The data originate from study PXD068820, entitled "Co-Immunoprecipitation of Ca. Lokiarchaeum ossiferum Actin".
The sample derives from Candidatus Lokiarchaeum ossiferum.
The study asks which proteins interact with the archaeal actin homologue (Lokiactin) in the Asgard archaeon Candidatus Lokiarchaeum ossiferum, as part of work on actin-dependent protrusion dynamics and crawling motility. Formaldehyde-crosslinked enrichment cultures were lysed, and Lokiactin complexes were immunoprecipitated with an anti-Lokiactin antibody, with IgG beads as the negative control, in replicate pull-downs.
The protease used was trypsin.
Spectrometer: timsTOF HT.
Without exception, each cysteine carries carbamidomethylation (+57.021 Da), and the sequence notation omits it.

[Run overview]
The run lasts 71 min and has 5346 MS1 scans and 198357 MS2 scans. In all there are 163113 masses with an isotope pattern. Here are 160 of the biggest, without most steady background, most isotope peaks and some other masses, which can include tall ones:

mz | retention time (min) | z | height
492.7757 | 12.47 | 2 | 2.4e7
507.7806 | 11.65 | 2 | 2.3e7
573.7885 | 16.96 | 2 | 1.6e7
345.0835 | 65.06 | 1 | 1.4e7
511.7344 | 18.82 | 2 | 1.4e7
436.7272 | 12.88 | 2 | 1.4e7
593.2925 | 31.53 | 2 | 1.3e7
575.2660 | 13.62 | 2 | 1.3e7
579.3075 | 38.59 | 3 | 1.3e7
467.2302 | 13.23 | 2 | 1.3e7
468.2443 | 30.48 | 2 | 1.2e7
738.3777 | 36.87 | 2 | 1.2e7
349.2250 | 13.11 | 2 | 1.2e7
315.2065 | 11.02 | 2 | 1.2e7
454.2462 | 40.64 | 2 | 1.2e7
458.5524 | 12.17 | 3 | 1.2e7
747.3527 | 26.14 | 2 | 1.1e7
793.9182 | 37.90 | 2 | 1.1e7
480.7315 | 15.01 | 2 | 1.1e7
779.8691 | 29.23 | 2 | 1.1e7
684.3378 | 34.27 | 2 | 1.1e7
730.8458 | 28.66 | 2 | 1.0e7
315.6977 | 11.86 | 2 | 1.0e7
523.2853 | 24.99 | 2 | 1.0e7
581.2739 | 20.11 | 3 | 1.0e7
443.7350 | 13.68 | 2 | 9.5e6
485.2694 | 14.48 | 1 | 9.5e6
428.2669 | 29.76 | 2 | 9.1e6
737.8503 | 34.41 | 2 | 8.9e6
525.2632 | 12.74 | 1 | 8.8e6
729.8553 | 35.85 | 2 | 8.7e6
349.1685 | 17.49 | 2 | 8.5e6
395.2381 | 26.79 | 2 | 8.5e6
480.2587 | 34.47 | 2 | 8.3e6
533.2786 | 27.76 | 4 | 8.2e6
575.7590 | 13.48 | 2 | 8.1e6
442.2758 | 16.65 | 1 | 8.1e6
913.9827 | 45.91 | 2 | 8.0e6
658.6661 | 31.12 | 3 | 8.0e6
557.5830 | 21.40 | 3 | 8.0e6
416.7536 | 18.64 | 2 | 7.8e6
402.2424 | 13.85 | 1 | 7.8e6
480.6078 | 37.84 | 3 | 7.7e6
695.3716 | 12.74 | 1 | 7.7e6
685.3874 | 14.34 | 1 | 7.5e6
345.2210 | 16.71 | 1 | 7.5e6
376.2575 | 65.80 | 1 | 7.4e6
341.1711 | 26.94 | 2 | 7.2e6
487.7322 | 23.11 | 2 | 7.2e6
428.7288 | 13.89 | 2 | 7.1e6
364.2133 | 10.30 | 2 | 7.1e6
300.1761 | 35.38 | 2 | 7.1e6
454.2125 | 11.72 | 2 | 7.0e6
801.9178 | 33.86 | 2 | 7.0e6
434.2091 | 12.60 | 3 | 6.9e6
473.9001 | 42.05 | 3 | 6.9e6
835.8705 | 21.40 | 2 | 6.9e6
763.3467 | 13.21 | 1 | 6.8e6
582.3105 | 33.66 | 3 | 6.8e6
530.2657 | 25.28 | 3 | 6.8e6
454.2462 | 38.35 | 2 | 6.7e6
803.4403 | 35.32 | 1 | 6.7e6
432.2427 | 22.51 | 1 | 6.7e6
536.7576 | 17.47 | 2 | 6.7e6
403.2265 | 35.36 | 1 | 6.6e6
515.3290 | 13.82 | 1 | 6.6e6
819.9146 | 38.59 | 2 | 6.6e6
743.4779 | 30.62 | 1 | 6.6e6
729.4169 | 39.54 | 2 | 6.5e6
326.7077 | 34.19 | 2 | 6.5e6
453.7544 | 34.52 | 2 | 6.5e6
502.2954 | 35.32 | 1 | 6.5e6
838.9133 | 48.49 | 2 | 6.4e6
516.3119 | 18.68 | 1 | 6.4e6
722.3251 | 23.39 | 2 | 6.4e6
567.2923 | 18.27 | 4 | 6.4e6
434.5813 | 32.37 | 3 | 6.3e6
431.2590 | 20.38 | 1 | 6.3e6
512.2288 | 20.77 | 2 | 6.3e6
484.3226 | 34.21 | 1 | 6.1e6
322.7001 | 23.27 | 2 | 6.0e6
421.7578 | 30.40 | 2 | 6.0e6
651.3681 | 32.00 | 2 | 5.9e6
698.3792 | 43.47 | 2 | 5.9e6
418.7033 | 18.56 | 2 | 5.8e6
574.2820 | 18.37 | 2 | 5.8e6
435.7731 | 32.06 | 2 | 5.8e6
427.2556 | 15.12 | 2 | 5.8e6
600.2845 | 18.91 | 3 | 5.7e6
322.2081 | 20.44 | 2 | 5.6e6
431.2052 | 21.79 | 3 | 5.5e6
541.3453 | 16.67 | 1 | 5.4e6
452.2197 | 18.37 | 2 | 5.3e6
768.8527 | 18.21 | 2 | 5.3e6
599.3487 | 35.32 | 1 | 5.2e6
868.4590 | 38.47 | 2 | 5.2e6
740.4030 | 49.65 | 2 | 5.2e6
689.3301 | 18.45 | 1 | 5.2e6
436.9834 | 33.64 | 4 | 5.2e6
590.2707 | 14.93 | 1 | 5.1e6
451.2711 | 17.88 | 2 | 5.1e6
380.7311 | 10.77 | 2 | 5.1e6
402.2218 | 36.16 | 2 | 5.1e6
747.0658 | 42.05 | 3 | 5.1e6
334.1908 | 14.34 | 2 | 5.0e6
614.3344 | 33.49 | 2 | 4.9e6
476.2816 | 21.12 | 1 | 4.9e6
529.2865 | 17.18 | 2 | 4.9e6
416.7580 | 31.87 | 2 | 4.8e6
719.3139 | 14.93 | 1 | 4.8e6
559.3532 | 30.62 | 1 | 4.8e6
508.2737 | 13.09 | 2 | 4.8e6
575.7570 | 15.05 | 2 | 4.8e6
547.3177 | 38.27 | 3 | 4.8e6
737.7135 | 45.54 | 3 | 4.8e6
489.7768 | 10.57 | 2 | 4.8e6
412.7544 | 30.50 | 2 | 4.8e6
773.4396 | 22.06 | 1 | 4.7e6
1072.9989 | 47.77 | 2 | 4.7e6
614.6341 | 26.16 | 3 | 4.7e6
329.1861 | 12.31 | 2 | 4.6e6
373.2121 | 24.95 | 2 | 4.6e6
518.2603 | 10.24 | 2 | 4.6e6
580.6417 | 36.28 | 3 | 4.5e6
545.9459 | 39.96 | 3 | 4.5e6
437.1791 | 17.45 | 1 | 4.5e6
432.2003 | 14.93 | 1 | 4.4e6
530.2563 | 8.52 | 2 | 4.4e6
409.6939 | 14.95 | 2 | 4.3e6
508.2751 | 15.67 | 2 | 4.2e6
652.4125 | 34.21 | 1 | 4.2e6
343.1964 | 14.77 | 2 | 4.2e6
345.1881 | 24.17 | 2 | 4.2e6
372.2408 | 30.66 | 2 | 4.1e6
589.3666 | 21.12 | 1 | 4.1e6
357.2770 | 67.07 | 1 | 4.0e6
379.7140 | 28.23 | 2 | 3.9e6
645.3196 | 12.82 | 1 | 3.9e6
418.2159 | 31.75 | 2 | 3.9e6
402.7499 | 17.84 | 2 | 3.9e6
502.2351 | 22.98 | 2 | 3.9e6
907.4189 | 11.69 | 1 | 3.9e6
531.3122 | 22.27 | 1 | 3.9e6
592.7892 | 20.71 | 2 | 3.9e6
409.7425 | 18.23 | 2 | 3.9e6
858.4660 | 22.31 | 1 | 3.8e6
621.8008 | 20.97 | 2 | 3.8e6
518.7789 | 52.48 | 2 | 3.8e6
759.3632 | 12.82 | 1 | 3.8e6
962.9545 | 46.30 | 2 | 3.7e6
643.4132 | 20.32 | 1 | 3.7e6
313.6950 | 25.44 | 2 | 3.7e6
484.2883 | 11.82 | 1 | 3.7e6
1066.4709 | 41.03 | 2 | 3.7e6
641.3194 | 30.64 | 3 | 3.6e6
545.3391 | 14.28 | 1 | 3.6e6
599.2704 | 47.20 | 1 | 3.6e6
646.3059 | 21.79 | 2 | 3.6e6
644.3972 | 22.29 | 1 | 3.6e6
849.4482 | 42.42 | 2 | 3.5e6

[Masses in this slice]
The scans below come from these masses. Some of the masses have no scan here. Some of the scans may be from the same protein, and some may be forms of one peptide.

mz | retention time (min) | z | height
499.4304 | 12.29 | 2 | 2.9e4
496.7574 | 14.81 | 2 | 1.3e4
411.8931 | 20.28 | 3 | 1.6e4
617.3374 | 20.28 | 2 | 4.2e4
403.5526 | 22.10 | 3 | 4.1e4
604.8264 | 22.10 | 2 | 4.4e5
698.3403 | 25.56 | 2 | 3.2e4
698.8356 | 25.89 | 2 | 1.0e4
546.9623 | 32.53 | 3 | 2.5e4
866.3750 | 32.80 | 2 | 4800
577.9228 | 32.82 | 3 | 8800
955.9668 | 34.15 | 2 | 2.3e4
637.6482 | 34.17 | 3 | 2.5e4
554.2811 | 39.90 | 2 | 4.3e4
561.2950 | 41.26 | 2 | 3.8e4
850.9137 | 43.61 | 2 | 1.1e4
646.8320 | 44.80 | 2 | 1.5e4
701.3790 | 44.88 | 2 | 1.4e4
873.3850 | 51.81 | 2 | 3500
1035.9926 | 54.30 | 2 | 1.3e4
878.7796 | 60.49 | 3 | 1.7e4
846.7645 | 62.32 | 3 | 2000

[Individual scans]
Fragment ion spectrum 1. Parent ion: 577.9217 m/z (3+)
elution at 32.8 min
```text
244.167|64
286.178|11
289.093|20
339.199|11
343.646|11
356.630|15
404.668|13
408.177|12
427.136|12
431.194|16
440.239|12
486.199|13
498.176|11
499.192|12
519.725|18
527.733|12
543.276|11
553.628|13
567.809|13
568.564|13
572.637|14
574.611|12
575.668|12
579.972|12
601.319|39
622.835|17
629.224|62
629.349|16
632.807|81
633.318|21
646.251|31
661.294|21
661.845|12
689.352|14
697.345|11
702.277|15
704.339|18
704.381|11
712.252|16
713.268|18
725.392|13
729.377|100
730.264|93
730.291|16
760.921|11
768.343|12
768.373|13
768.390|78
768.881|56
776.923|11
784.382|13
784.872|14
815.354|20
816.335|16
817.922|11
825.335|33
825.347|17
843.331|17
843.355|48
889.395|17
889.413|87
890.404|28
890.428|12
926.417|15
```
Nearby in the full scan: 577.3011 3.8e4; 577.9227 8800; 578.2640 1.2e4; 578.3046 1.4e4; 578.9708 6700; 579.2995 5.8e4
Sequence: CEHAMTICQEIDPK (confident, 99%)
From: Vitamin B12 import ATP-binding protein BtuD (NEF87_000726, A0ABY6HLQ3)
Interpreted peaks:
244.167,y2
356.630,b6-H2O 2+
427.136,b3
498.176,b4
543.276,y9-H2O 2+
601.319,y5
629.224,b5
712.252,b6-H2O
729.377,y6
730.264,b6
815.354,a7
825.335,b7-H2O
843.355,b7
889.413,y7

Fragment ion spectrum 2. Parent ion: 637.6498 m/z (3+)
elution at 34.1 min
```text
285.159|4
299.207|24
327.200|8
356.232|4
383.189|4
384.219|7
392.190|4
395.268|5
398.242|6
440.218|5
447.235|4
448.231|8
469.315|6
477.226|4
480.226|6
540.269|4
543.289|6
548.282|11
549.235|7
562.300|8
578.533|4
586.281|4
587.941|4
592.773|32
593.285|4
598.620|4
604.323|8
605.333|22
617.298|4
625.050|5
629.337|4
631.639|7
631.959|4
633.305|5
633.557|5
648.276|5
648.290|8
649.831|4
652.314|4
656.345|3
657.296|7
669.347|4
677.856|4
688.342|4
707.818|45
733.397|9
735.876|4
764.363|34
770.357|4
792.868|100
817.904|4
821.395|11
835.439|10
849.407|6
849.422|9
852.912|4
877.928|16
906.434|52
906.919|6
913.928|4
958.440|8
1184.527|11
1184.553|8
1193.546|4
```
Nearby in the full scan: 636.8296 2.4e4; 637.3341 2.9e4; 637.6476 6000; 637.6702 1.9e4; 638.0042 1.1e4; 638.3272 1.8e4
Sequence: VGGIGITEPEHGSDAVNMK (confident, 99%)
From: Crotonobetainyl-CoA reductase (NEF87_001191, A0ABY6HN16)
Interpreted peaks:
299.207,a4
327.200,b4
356.232,a5
384.219,b5
392.190,y3
562.300,y5
592.773,y11 2+
631.639,precursor-H2O 3+
648.290,y12-H2O 2+
657.296,y12 2+
707.818,y13 2+
764.363,y7
792.868,y15 2+
821.395,y8
849.407,y16 2+
877.928,y17 2+
906.434,y18 2+
958.440,y9
1184.527,y11

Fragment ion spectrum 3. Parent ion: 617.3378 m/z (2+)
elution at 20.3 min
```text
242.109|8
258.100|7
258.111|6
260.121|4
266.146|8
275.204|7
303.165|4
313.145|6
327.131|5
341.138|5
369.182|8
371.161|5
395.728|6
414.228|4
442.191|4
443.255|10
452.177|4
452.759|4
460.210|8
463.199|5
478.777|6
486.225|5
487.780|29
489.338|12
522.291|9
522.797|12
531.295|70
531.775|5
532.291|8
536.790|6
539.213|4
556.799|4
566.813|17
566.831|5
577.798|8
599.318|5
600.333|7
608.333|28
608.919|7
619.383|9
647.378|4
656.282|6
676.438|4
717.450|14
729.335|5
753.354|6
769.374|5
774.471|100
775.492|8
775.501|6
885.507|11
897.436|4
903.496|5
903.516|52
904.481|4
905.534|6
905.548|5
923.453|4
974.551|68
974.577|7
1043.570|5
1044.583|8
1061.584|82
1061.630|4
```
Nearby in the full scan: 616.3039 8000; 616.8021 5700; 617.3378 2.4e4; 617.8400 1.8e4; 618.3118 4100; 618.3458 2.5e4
Sequence: TASAEGVETLKK (confident, 99%)
From: Vitamin B12 import ATP-binding protein BtuD (NEF87_000726, A0ABY6HLQ3)
Interpreted peaks:
260.121,b3
275.204,y2
313.145,b4-H2O
442.191,b5-H2O
443.255,y8-H2O 2+
460.210,b5
478.777,y9-H2O 2+
487.780,y9 2+
489.338,y4
522.291,y10-H2O 2+
531.295,y10 2+
566.813,y11 2+
608.333,precursor-H2O 2+
717.450,y6
774.471,y7
885.507,y8-H2O
903.516,y8
974.551,y9
1043.570,y10-H2O
1061.584,y10

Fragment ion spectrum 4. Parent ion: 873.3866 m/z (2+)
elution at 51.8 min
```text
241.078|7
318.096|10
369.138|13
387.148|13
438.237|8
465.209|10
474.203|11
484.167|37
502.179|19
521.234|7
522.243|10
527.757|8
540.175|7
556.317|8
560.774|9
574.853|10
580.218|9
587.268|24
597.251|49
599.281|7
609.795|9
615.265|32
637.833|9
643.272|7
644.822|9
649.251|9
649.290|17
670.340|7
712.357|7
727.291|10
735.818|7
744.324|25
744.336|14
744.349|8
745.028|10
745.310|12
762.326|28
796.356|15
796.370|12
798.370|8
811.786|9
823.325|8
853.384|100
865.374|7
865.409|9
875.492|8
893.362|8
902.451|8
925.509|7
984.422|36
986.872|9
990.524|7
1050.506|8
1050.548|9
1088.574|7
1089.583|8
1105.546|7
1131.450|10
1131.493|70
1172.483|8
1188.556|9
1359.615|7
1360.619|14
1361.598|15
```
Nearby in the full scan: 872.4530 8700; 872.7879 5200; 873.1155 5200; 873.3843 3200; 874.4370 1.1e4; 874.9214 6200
Sequence: EEQDLFMGFQDVCK (confident, 99%)
From: Crotonobetainyl-CoA reductase (NEF87_001191, A0ABY6HN16)
Interpreted peaks:
241.078,b2-H2O
369.138,b3-H2O
387.148,b3
484.167,b4-H2O
502.179,b4
521.234,y4
587.268,a5
597.251,b5-H2O
615.265,b5
649.290,y5
735.818,y12-NH3 2+
744.324,b6-H2O
744.336,y12 2+
745.310,b6-NH3
762.326,b6
796.370,y6
853.384,y7
865.374,a7
893.362,b7
984.422,y8
1131.493,y9
1359.615,y11

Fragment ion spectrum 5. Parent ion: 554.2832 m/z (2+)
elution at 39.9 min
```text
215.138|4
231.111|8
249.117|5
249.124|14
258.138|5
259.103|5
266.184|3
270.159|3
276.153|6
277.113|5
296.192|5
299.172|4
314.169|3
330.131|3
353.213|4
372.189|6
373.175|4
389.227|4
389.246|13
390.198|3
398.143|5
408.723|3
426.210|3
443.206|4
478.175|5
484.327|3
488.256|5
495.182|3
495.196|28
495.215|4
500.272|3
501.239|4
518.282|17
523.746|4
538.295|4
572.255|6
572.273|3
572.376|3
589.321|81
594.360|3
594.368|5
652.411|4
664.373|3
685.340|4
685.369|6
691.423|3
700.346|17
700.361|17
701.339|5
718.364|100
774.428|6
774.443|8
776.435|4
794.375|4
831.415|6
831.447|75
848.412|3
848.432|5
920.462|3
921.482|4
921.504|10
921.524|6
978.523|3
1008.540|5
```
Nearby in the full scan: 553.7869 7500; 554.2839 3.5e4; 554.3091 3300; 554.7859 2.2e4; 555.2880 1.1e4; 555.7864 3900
Sequence: EFLEAELEK (confident, 99%)
From: Vitamin B12 import ATP-binding protein BtuD (NEF87_000726, A0ABY6HLQ3)
Interpreted peaks:
249.124,a2
259.103,b2-H2O
276.153,y2
277.113,b2
314.169,LEA internal
330.131,EAE internal
372.189,b3-H2O
389.246,y3
390.198,b3
500.272,y4-H2O
501.239,b4-H2O
518.282,y4
572.273,b5-H2O
589.321,y5
700.346,y6-H2O
701.339,y6-NH3
718.364,y6
831.447,y7
978.523,y8

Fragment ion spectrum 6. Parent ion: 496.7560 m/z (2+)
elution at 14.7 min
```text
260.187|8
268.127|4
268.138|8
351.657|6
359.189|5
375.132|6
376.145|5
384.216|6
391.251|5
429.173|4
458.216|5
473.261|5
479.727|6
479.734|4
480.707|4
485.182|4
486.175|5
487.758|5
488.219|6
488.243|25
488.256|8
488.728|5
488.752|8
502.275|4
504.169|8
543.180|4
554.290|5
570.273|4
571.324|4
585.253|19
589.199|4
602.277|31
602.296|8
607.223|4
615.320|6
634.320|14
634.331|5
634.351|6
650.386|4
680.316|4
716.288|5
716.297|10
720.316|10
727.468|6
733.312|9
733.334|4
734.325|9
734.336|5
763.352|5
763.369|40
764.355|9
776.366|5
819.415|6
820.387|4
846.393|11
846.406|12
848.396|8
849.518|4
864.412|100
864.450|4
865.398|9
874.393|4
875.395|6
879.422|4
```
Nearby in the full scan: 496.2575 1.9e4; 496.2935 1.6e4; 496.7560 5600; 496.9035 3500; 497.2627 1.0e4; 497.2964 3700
Sequence: KTENEMLK (confident, 99%)
From: Vitamin B12 import ATP-binding protein BtuD (NEF87_000726, A0ABY6HLQ3)
Interpreted peaks:
359.189,b3
375.132,NEM internal
487.758,precursor-H2O 2+
488.219,NEML internal
488.243,precursor-NH3 2+
502.275,y4-H2O
585.253,b5-NH3
602.277,b5
634.320,y5
716.288,b6-NH3
733.312,b6
763.369,y6
846.406,b7
864.412,y7

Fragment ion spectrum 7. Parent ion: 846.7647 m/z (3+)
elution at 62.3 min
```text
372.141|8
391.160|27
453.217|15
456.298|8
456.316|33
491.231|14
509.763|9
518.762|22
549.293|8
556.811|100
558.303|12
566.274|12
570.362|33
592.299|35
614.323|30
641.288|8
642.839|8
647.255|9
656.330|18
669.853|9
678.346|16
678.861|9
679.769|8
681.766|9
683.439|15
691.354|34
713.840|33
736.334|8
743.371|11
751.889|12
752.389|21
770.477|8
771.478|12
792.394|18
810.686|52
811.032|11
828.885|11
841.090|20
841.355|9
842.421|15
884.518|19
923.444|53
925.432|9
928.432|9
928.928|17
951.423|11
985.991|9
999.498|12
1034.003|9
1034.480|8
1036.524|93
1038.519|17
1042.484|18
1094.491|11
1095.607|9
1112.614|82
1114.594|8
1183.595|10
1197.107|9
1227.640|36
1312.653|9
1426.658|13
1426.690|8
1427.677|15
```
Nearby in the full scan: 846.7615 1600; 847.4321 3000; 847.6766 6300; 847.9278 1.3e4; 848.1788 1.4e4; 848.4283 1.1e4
Sequence: YRGNSITMIFQDPMNSLNPVLK (confident, 99%)
From: Vitamin B12 import ATP-binding protein BtuD (NEF87_000726, A0ABY6HLQ3)
Interpreted peaks:
391.160,FQD internal
453.217,b8-H2O 2+
456.316,y4
491.231,b4
509.763,b9-H2O 2+
518.762,b9 2+
556.811,y10 2+
570.362,y5
592.299,b10 2+
614.323,y11 2+
656.330,b11 2+
678.346,y12 2+
683.439,y6
691.354,b6
713.840,b12 2+
743.371,y13-NH3 2+
751.889,y13 2+
752.389,y13 2+ iso1
770.477,y7
792.394,b7
841.090,precursor-NH3 3+
884.518,y8
923.444,b8
928.432,b16 2+
928.928,b16 2+ iso1
1036.524,b9
1112.614,y10
1183.595,b10
1227.640,y11
1426.690,b12

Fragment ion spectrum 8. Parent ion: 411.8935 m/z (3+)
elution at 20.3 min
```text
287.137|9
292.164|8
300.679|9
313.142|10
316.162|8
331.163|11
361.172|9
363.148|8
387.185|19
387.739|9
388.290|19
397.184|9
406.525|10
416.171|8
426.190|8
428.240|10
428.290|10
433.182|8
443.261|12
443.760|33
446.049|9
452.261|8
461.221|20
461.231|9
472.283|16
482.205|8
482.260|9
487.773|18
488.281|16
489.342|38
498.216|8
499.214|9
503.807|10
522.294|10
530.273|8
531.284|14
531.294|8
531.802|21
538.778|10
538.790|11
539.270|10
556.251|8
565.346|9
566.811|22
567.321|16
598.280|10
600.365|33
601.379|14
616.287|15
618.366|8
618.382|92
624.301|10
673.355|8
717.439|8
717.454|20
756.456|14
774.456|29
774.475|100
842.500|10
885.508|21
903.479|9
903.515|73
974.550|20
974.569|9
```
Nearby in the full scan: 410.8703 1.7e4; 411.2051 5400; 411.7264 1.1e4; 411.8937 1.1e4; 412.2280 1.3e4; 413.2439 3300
The same neutral mass as scan 3, in a different charge state and at about the same time. Shared peaks include that scan's y4, y6, y7, y8, y9, y9 2+, y10 2+ and y11 2+.
Sequence: TASAEGVETLKK (confident, 99%)
From: Vitamin B12 import ATP-binding protein BtuD (NEF87_000726, A0ABY6HLQ3)
Interpreted peaks:
331.163,b4
387.185,GVET internal
387.739,y7 2+
388.290,y3
443.261,y8-H2O 2+
452.261,y8 2+
487.773,y9 2+
489.342,y4
499.214,b6-H2O
522.294,y10-H2O 2+
531.294,y10 2+
566.811,y11 2+
598.280,b7-H2O
600.365,y5-H2O
616.287,b7
618.382,y5
717.454,y6
756.456,y7-H2O
774.475,y7
885.508,y8-H2O
903.515,y8
974.550,y9

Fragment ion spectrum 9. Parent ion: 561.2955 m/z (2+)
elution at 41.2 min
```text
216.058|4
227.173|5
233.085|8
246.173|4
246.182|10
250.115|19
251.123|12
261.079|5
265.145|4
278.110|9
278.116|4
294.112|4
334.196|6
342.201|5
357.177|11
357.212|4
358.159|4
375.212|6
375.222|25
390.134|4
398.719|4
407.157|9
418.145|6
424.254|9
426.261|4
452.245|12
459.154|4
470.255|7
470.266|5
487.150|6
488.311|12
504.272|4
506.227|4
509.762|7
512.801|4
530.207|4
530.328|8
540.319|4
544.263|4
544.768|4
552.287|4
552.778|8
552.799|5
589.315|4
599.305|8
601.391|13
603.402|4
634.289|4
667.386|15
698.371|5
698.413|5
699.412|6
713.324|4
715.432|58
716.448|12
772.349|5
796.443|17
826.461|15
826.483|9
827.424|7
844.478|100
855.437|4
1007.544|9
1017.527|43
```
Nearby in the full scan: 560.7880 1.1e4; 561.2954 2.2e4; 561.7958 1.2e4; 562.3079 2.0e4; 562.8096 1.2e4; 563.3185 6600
Sequence: NYENLLEVK (confident, 99%)
From: Vitamin B12 import ATP-binding protein BtuD (NEF87_000726, A0ABY6HLQ3)
Interpreted peaks:
246.182,y2
250.115,a2
278.116,b2
342.201,LEV internal
357.177,ENL internal
357.212,y3-H2O
375.222,y3
390.134,b3-NH3
407.157,b3
488.311,y4
504.272,y8 2+
552.287,precursor-H2O 2+
552.778,precursor-NH3 2+
601.391,y5
634.289,b5
698.413,y6-NH3
715.432,y6
826.461,y7-H2O
844.478,y7
1007.544,y8

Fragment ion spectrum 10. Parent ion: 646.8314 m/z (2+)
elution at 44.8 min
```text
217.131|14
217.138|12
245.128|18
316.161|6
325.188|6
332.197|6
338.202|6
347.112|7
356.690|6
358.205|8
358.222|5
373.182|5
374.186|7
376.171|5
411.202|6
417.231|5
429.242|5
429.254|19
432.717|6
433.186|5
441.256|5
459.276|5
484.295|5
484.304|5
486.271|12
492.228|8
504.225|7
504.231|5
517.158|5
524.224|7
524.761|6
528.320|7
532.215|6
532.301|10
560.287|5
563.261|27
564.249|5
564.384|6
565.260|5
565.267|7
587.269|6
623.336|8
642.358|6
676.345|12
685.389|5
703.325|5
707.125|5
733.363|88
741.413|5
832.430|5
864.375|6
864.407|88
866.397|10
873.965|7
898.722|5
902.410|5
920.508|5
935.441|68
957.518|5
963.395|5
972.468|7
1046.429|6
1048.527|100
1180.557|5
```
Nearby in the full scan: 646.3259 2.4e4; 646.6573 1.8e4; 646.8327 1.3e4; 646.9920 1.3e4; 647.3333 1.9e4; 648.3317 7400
Sequence: IMIAMGLACNAK (confident, 99%)
From: Vitamin B12 import ATP-binding protein BtuD (NEF87_000726, A0ABY6HLQ3)
Interpreted peaks:
217.138,a2
245.128,b2
332.197,y3
358.222,b3
429.254,b4
492.228,y4
524.761,y10 2+
532.301,a5
560.287,b5
563.261,y5
676.345,y6
733.363,y7
864.407,y8
935.441,y9
1048.527,y10

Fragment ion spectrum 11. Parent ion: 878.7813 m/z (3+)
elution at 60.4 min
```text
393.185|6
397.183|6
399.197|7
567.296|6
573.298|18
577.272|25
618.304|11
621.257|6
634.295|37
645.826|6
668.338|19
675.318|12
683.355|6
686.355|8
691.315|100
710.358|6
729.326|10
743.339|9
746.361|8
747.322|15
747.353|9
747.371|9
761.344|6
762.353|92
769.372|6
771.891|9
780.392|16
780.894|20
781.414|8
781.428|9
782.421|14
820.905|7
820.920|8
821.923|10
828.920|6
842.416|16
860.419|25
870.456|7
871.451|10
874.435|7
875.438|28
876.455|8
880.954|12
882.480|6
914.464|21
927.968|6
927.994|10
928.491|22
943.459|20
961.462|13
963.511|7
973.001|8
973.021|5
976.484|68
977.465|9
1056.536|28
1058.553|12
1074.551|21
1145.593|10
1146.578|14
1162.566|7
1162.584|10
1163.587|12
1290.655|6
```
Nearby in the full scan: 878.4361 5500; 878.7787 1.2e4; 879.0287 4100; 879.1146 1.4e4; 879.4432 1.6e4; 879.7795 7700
Sequence: none found

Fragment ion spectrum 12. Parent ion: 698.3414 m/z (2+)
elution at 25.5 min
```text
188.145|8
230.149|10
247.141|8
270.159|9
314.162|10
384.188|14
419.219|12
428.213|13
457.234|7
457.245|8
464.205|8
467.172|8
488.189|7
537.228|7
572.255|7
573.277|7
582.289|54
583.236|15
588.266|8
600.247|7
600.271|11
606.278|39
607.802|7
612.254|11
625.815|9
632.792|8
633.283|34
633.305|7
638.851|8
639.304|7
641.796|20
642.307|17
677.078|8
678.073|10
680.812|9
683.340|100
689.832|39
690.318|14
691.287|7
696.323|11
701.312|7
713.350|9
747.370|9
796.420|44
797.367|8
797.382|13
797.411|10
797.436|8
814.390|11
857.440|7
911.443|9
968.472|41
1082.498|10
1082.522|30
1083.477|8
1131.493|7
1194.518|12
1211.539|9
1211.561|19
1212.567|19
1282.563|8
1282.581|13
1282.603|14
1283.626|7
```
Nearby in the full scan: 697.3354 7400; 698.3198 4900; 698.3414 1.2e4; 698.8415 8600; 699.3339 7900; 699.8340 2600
Sequence: IAENGDITYNGTK (confident, 99%)
From: Crotonobetainyl-CoA reductase (NEF87_001191, A0ABY6HN16)
Interpreted peaks:
230.149,y2-H2O
419.219,y4
428.213,b4
582.289,y5
583.236,b6-NH3
600.271,b6
606.278,y11 2+
632.792,y12-H2O 2+
633.283,y12-NH3 2+
641.796,y12 2+
683.340,y6
689.832,precursor-NH3 2+
696.323,b7-NH3
713.350,b7
796.420,y7
797.367,b8-NH3
814.390,b8
911.443,y8
968.472,y9
1082.522,y10
1131.493,b11-NH3
1194.518,y11-NH3
1211.561,y11
1212.567,y11 iso1
1282.581,y12

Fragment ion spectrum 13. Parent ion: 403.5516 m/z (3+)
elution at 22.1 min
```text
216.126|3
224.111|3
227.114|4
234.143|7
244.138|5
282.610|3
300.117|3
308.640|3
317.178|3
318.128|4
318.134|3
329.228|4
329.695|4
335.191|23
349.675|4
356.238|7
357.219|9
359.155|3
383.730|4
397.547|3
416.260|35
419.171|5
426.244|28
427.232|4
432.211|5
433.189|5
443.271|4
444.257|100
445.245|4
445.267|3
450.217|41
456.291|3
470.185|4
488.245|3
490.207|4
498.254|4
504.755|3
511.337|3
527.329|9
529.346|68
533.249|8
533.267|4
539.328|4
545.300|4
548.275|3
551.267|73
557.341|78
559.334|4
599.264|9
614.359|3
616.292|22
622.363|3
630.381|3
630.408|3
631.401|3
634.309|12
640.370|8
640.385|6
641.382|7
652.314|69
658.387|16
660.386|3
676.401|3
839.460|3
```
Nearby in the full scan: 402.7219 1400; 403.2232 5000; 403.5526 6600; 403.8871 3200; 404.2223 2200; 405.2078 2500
Sequence: SRISITTDTSK (leaning, 75%)
Interpreted peaks:
227.114,b2-NH3
234.143,y2
244.138,b2
300.117,TTD-H2O internal
317.178,y3-H2O
318.128,TTD internal
329.228,a3
329.695,b6 2+
335.191,y3
357.219,b3
397.547,precursor-H2O 3+
416.260,a4
426.244,b4-H2O
427.232,b4-NH3
432.211,y4-H2O
433.189,y4-NH3
444.257,b4
450.217,y4
529.346,a5
533.249,y5-H2O
539.328,b5-H2O
551.267,y5
557.341,b5
634.309,y6-H2O
640.385,b6-H2O
652.314,y6
658.387,b6

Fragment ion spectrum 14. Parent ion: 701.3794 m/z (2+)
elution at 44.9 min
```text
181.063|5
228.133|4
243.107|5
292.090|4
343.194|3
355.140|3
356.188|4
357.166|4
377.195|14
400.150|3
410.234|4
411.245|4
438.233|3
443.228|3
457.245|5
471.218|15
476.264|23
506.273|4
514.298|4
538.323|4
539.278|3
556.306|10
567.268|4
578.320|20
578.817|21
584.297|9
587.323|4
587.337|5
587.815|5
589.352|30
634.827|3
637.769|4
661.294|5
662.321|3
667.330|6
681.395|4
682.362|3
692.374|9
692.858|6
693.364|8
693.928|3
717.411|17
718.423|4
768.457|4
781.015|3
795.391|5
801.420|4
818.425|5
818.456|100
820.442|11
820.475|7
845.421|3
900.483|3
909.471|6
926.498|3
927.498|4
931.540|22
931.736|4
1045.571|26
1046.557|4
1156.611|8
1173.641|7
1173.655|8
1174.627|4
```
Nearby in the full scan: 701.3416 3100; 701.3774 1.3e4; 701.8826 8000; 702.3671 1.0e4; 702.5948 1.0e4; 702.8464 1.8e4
Sequence: VEQNITQLVMAR (confident, 99%)
From: Crotonobetainyl-CoA reductase (NEF87_001191, A0ABY6HN16)
Interpreted peaks:
228.133,NI internal
243.107,QN internal
377.195,y3
443.228,a4
471.218,b4
476.264,y4
514.298,y9-H2O 2+
556.306,a5
567.268,b5-NH3
578.320,y10-H2O 2+
578.817,y10-NH3 2+
584.297,b5
587.323,y10 2+
589.352,y5
667.330,b6-H2O
692.374,precursor-H2O 2+
692.858,precursor-NH3 2+
693.364,precursor-NH3 2+ iso1
717.411,y6
795.391,b7-H2O
801.420,y7-NH3
818.456,y7
909.471,b8-NH3
926.498,b8
931.540,y8
1045.571,y9
1156.611,b10
1173.641,y10

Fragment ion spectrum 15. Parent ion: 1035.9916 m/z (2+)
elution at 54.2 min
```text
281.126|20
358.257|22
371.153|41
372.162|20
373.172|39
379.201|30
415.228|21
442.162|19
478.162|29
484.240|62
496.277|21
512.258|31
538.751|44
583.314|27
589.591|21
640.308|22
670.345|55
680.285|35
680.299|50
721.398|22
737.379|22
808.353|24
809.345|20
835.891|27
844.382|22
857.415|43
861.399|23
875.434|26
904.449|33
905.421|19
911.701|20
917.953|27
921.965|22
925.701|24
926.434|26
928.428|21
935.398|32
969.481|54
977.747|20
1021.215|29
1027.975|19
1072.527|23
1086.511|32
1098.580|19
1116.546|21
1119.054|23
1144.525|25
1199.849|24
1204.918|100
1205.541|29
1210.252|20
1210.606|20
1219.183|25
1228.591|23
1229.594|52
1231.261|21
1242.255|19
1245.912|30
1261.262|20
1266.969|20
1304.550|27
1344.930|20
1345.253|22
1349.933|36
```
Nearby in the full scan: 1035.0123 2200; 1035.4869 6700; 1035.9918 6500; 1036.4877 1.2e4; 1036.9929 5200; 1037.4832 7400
Sequence: SPGEIVSGEIFFQGEDMTK (confident, 98%)
From: Vitamin B12 import ATP-binding protein BtuD (NEF87_000726, A0ABY6HLQ3)
Interpreted peaks:
371.153,b4
379.201,y3
484.240,b5
583.314,b6
670.345,b7
680.285,y6
808.353,y7
969.481,b10
1116.546,b11

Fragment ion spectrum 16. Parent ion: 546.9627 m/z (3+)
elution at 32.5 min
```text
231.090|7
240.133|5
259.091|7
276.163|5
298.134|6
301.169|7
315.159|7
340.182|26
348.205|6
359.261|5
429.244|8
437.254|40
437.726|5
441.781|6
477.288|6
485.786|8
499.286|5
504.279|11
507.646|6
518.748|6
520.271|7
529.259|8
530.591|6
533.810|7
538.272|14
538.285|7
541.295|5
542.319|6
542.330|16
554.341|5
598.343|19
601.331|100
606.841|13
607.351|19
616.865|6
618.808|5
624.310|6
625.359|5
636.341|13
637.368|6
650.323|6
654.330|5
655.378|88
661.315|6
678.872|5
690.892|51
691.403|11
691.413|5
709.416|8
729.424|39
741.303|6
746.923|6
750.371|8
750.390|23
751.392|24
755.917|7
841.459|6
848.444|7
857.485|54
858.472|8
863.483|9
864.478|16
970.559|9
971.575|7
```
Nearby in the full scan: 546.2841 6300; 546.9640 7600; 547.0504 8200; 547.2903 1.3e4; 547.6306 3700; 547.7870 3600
Sequence: unassigned

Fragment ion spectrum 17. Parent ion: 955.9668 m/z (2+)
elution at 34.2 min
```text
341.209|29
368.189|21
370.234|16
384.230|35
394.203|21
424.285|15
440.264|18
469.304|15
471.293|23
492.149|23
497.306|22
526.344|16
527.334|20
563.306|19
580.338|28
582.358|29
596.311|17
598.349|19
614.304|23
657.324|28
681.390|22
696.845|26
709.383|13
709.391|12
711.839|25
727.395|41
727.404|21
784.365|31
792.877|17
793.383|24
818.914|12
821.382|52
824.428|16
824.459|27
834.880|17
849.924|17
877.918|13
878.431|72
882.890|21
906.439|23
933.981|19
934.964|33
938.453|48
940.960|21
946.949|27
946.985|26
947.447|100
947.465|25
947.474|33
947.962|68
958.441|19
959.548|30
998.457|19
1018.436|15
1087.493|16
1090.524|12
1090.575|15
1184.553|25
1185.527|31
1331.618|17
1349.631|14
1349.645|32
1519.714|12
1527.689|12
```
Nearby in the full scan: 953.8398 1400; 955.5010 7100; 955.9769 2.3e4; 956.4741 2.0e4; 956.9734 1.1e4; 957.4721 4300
The same neutral mass as scan 2, at another charge and at about the same time. Recurring here: scan 2's y8, y9, y11, y15 2+, y17 2+ and y18 2+.
Sequence: VGGIGITEPEHGSDAVNMK (confident, 99%)
From: Crotonobetainyl-CoA reductase (NEF87_001191, A0ABY6HN16)
Interpreted peaks:
384.230,b5
497.306,b6
580.338,b7-H2O
598.349,b7
709.391,b8-H2O
727.395,b8
784.365,y15-NH3 2+
792.877,y15 2+
793.383,y15 2+ iso1
821.382,y8
824.459,b9
877.918,y17 2+
906.439,y18 2+
946.949,precursor-H2O 2+
947.447,precursor-NH3 2+
958.441,y9
1087.493,y10
1184.553,y11
1331.618,b14-H2O
1349.631,b14
1519.714,b16
1527.689,y14

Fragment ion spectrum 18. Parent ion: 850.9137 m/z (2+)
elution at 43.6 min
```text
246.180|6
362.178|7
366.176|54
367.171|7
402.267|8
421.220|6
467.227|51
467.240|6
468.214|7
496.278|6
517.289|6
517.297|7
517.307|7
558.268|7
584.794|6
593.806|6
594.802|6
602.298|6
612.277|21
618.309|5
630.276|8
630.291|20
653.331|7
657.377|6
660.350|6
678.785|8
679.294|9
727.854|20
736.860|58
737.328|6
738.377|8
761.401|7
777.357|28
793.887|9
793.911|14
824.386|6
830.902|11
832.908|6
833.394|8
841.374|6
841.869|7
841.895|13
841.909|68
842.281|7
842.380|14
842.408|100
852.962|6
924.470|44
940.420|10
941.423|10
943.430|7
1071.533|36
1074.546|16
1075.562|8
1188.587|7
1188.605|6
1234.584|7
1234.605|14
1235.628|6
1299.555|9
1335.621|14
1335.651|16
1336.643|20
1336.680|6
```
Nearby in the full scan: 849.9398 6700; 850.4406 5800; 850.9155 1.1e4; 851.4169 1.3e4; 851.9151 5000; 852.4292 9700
Sequence: DLHTYFYTEEGVVK (confident, 99%)
From: Vitamin B12 import ATP-binding protein BtuD (NEF87_000726, A0ABY6HLQ3)
Interpreted peaks:
246.180,y2
366.176,b3
402.267,y4
467.227,b4
602.298,a5
612.277,b5-H2O
630.291,b5
660.350,y6
678.785,b11 2+
727.854,y12-H2O 2+
736.860,y12 2+
761.401,y7
777.357,b6
841.909,precursor-H2O 2+
842.408,precursor-NH3 2+
924.470,y8
940.420,b7
941.423,b7 iso1
1071.533,y9
1234.605,y10
1299.555,b10
1335.651,y11

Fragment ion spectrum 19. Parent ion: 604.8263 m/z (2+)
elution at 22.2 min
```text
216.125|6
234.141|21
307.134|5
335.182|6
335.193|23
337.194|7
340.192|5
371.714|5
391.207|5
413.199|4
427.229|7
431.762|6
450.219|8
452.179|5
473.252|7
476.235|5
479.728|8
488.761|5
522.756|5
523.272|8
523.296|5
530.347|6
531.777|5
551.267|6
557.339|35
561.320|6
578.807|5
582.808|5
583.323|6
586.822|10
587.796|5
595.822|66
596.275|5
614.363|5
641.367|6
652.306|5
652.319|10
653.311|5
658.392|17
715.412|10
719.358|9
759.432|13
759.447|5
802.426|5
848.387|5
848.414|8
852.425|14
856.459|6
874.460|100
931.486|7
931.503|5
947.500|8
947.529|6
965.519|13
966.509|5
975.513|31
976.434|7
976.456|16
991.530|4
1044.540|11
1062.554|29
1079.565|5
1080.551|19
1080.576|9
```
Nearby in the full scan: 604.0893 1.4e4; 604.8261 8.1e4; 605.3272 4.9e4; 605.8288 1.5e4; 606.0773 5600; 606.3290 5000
Sequence: SRISITTDTSK (leaning, 75%)
Interpreted peaks:
234.141,y2
335.193,y3
340.192,b3-NH3
371.714,b7-NH3 2+
427.229,b4-NH3
450.219,y4
523.272,b10-NH3 2+
531.777,b10 2+
551.267,y5
557.339,b5
561.320,y10 2+
595.822,precursor-H2O 2+
641.367,b6-NH3
652.319,y6
658.392,b6
759.432,b7
852.425,y8
856.459,b8-H2O
874.460,b8
947.500,y9-H2O
965.519,y9
975.513,b9
1044.540,b10-H2O
1062.554,b10

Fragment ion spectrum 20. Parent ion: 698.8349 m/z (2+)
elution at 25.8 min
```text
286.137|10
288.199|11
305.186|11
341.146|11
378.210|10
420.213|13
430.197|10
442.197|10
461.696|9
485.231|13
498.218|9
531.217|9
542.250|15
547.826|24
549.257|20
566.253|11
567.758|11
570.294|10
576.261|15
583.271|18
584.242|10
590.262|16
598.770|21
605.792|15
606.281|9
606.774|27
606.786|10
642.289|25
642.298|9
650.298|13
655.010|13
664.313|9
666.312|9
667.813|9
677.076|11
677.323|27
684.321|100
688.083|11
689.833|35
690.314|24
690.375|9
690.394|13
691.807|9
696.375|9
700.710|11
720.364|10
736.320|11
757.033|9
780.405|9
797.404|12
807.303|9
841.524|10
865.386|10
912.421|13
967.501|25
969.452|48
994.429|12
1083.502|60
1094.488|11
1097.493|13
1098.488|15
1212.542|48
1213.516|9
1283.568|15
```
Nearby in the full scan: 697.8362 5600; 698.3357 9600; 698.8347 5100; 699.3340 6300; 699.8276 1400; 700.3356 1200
Relative to scan 12, this peptide measures about 0.99 Da heavier. Moved by the same mass: that scan's y4 to 420.213, y5 to 583.271, y6 to 684.321, y7 to 797.404, y8 to 912.421.
Sequence: IAENGDITYN[Deamidated]GTK (confident, 98%)
From: Crotonobetainyl-CoA reductase (NEF87_001191, A0ABY6HN16)
Interpreted peaks:
305.186,y3
420.213,y4
485.231,b5
542.250,y10 2+
566.253,y5-NH3
583.271,y5
606.774,y11 2+
642.289,y12 2+
666.312,y6-H2O
684.321,y6
689.833,precursor-H2O 2+
690.314,precursor-NH3 2+
797.404,y7
912.421,y8
969.452,y9
1083.502,y10
1212.542,y11
1283.568,y12

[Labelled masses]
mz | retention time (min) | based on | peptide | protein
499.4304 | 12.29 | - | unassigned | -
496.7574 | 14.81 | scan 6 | KTENEMLK | Vitamin B12 import ATP-binding protein BtuD (A0ABY6HLQ3)
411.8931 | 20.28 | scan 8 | TASAEGVETLKK | Vitamin B12 import ATP-binding protein BtuD (A0ABY6HLQ3)
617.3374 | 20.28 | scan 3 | TASAEGVETLKK | Vitamin B12 import ATP-binding protein BtuD (A0ABY6HLQ3)
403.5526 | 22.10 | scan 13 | SRISITTDTSK (uncertain) | -
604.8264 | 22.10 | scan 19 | SRISITTDTSK (uncertain) | -
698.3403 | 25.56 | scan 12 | IAENGDITYNGTK | Crotonobetainyl-CoA reductase (A0ABY6HN16)
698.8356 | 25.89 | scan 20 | IAENGDITYN[Deamidated]GTK | Crotonobetainyl-CoA reductase (A0ABY6HN16)
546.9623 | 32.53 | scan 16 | unassigned | -
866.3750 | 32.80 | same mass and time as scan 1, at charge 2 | CEHAMTICQEIDPK | Vitamin B12 import ATP-binding protein BtuD (A0ABY6HLQ3)
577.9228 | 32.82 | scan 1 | CEHAMTICQEIDPK | Vitamin B12 import ATP-binding protein BtuD (A0ABY6HLQ3)
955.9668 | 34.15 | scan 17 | VGGIGITEPEHGSDAVNMK | Crotonobetainyl-CoA reductase (A0ABY6HN16)
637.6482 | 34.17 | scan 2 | VGGIGITEPEHGSDAVNMK | Crotonobetainyl-CoA reductase (A0ABY6HN16)
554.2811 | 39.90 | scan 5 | EFLEAELEK | Vitamin B12 import ATP-binding protein BtuD (A0ABY6HLQ3)
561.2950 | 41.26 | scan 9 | NYENLLEVK | Vitamin B12 import ATP-binding protein BtuD (A0ABY6HLQ3)
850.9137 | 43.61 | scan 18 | DLHTYFYTEEGVVK | Vitamin B12 import ATP-binding protein BtuD (A0ABY6HLQ3)
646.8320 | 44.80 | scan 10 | IMIAMGLACNAK | Vitamin B12 import ATP-binding protein BtuD (A0ABY6HLQ3)
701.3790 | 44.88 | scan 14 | VEQNITQLVMAR | Crotonobetainyl-CoA reductase (A0ABY6HN16)
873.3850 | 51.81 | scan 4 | EEQDLFMGFQDVCK | Crotonobetainyl-CoA reductase (A0ABY6HN16)
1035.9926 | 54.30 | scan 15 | SPGEIVSGEIFFQGEDMTK | Vitamin B12 import ATP-binding protein BtuD (A0ABY6HLQ3)
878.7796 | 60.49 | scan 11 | unassigned | -
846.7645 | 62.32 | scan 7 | YRGNSITMIFQDPMNSLNPVLK | Vitamin B12 import ATP-binding protein BtuD (A0ABY6HLQ3)

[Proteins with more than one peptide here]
- Scans 1, 3, 5, 6, 7, 8, 9, 10, 15 and 18: 9 peptides of Vitamin B12 import ATP-binding protein BtuD (NEF87_000726, A0ABY6HLQ3). These scans cover residues 6-28, 66-114, 129-137, 158-169, 223-234 and 353-366 of its 404 residues.
- Scans 2, 4, 12, 14, 17 and 20: 4 peptides of Crotonobetainyl-CoA reductase (NEF87_001191, A0ABY6HN16). These scans cover residues 51-64, 156-174, 179-191 and 455-466 of its 530 residues.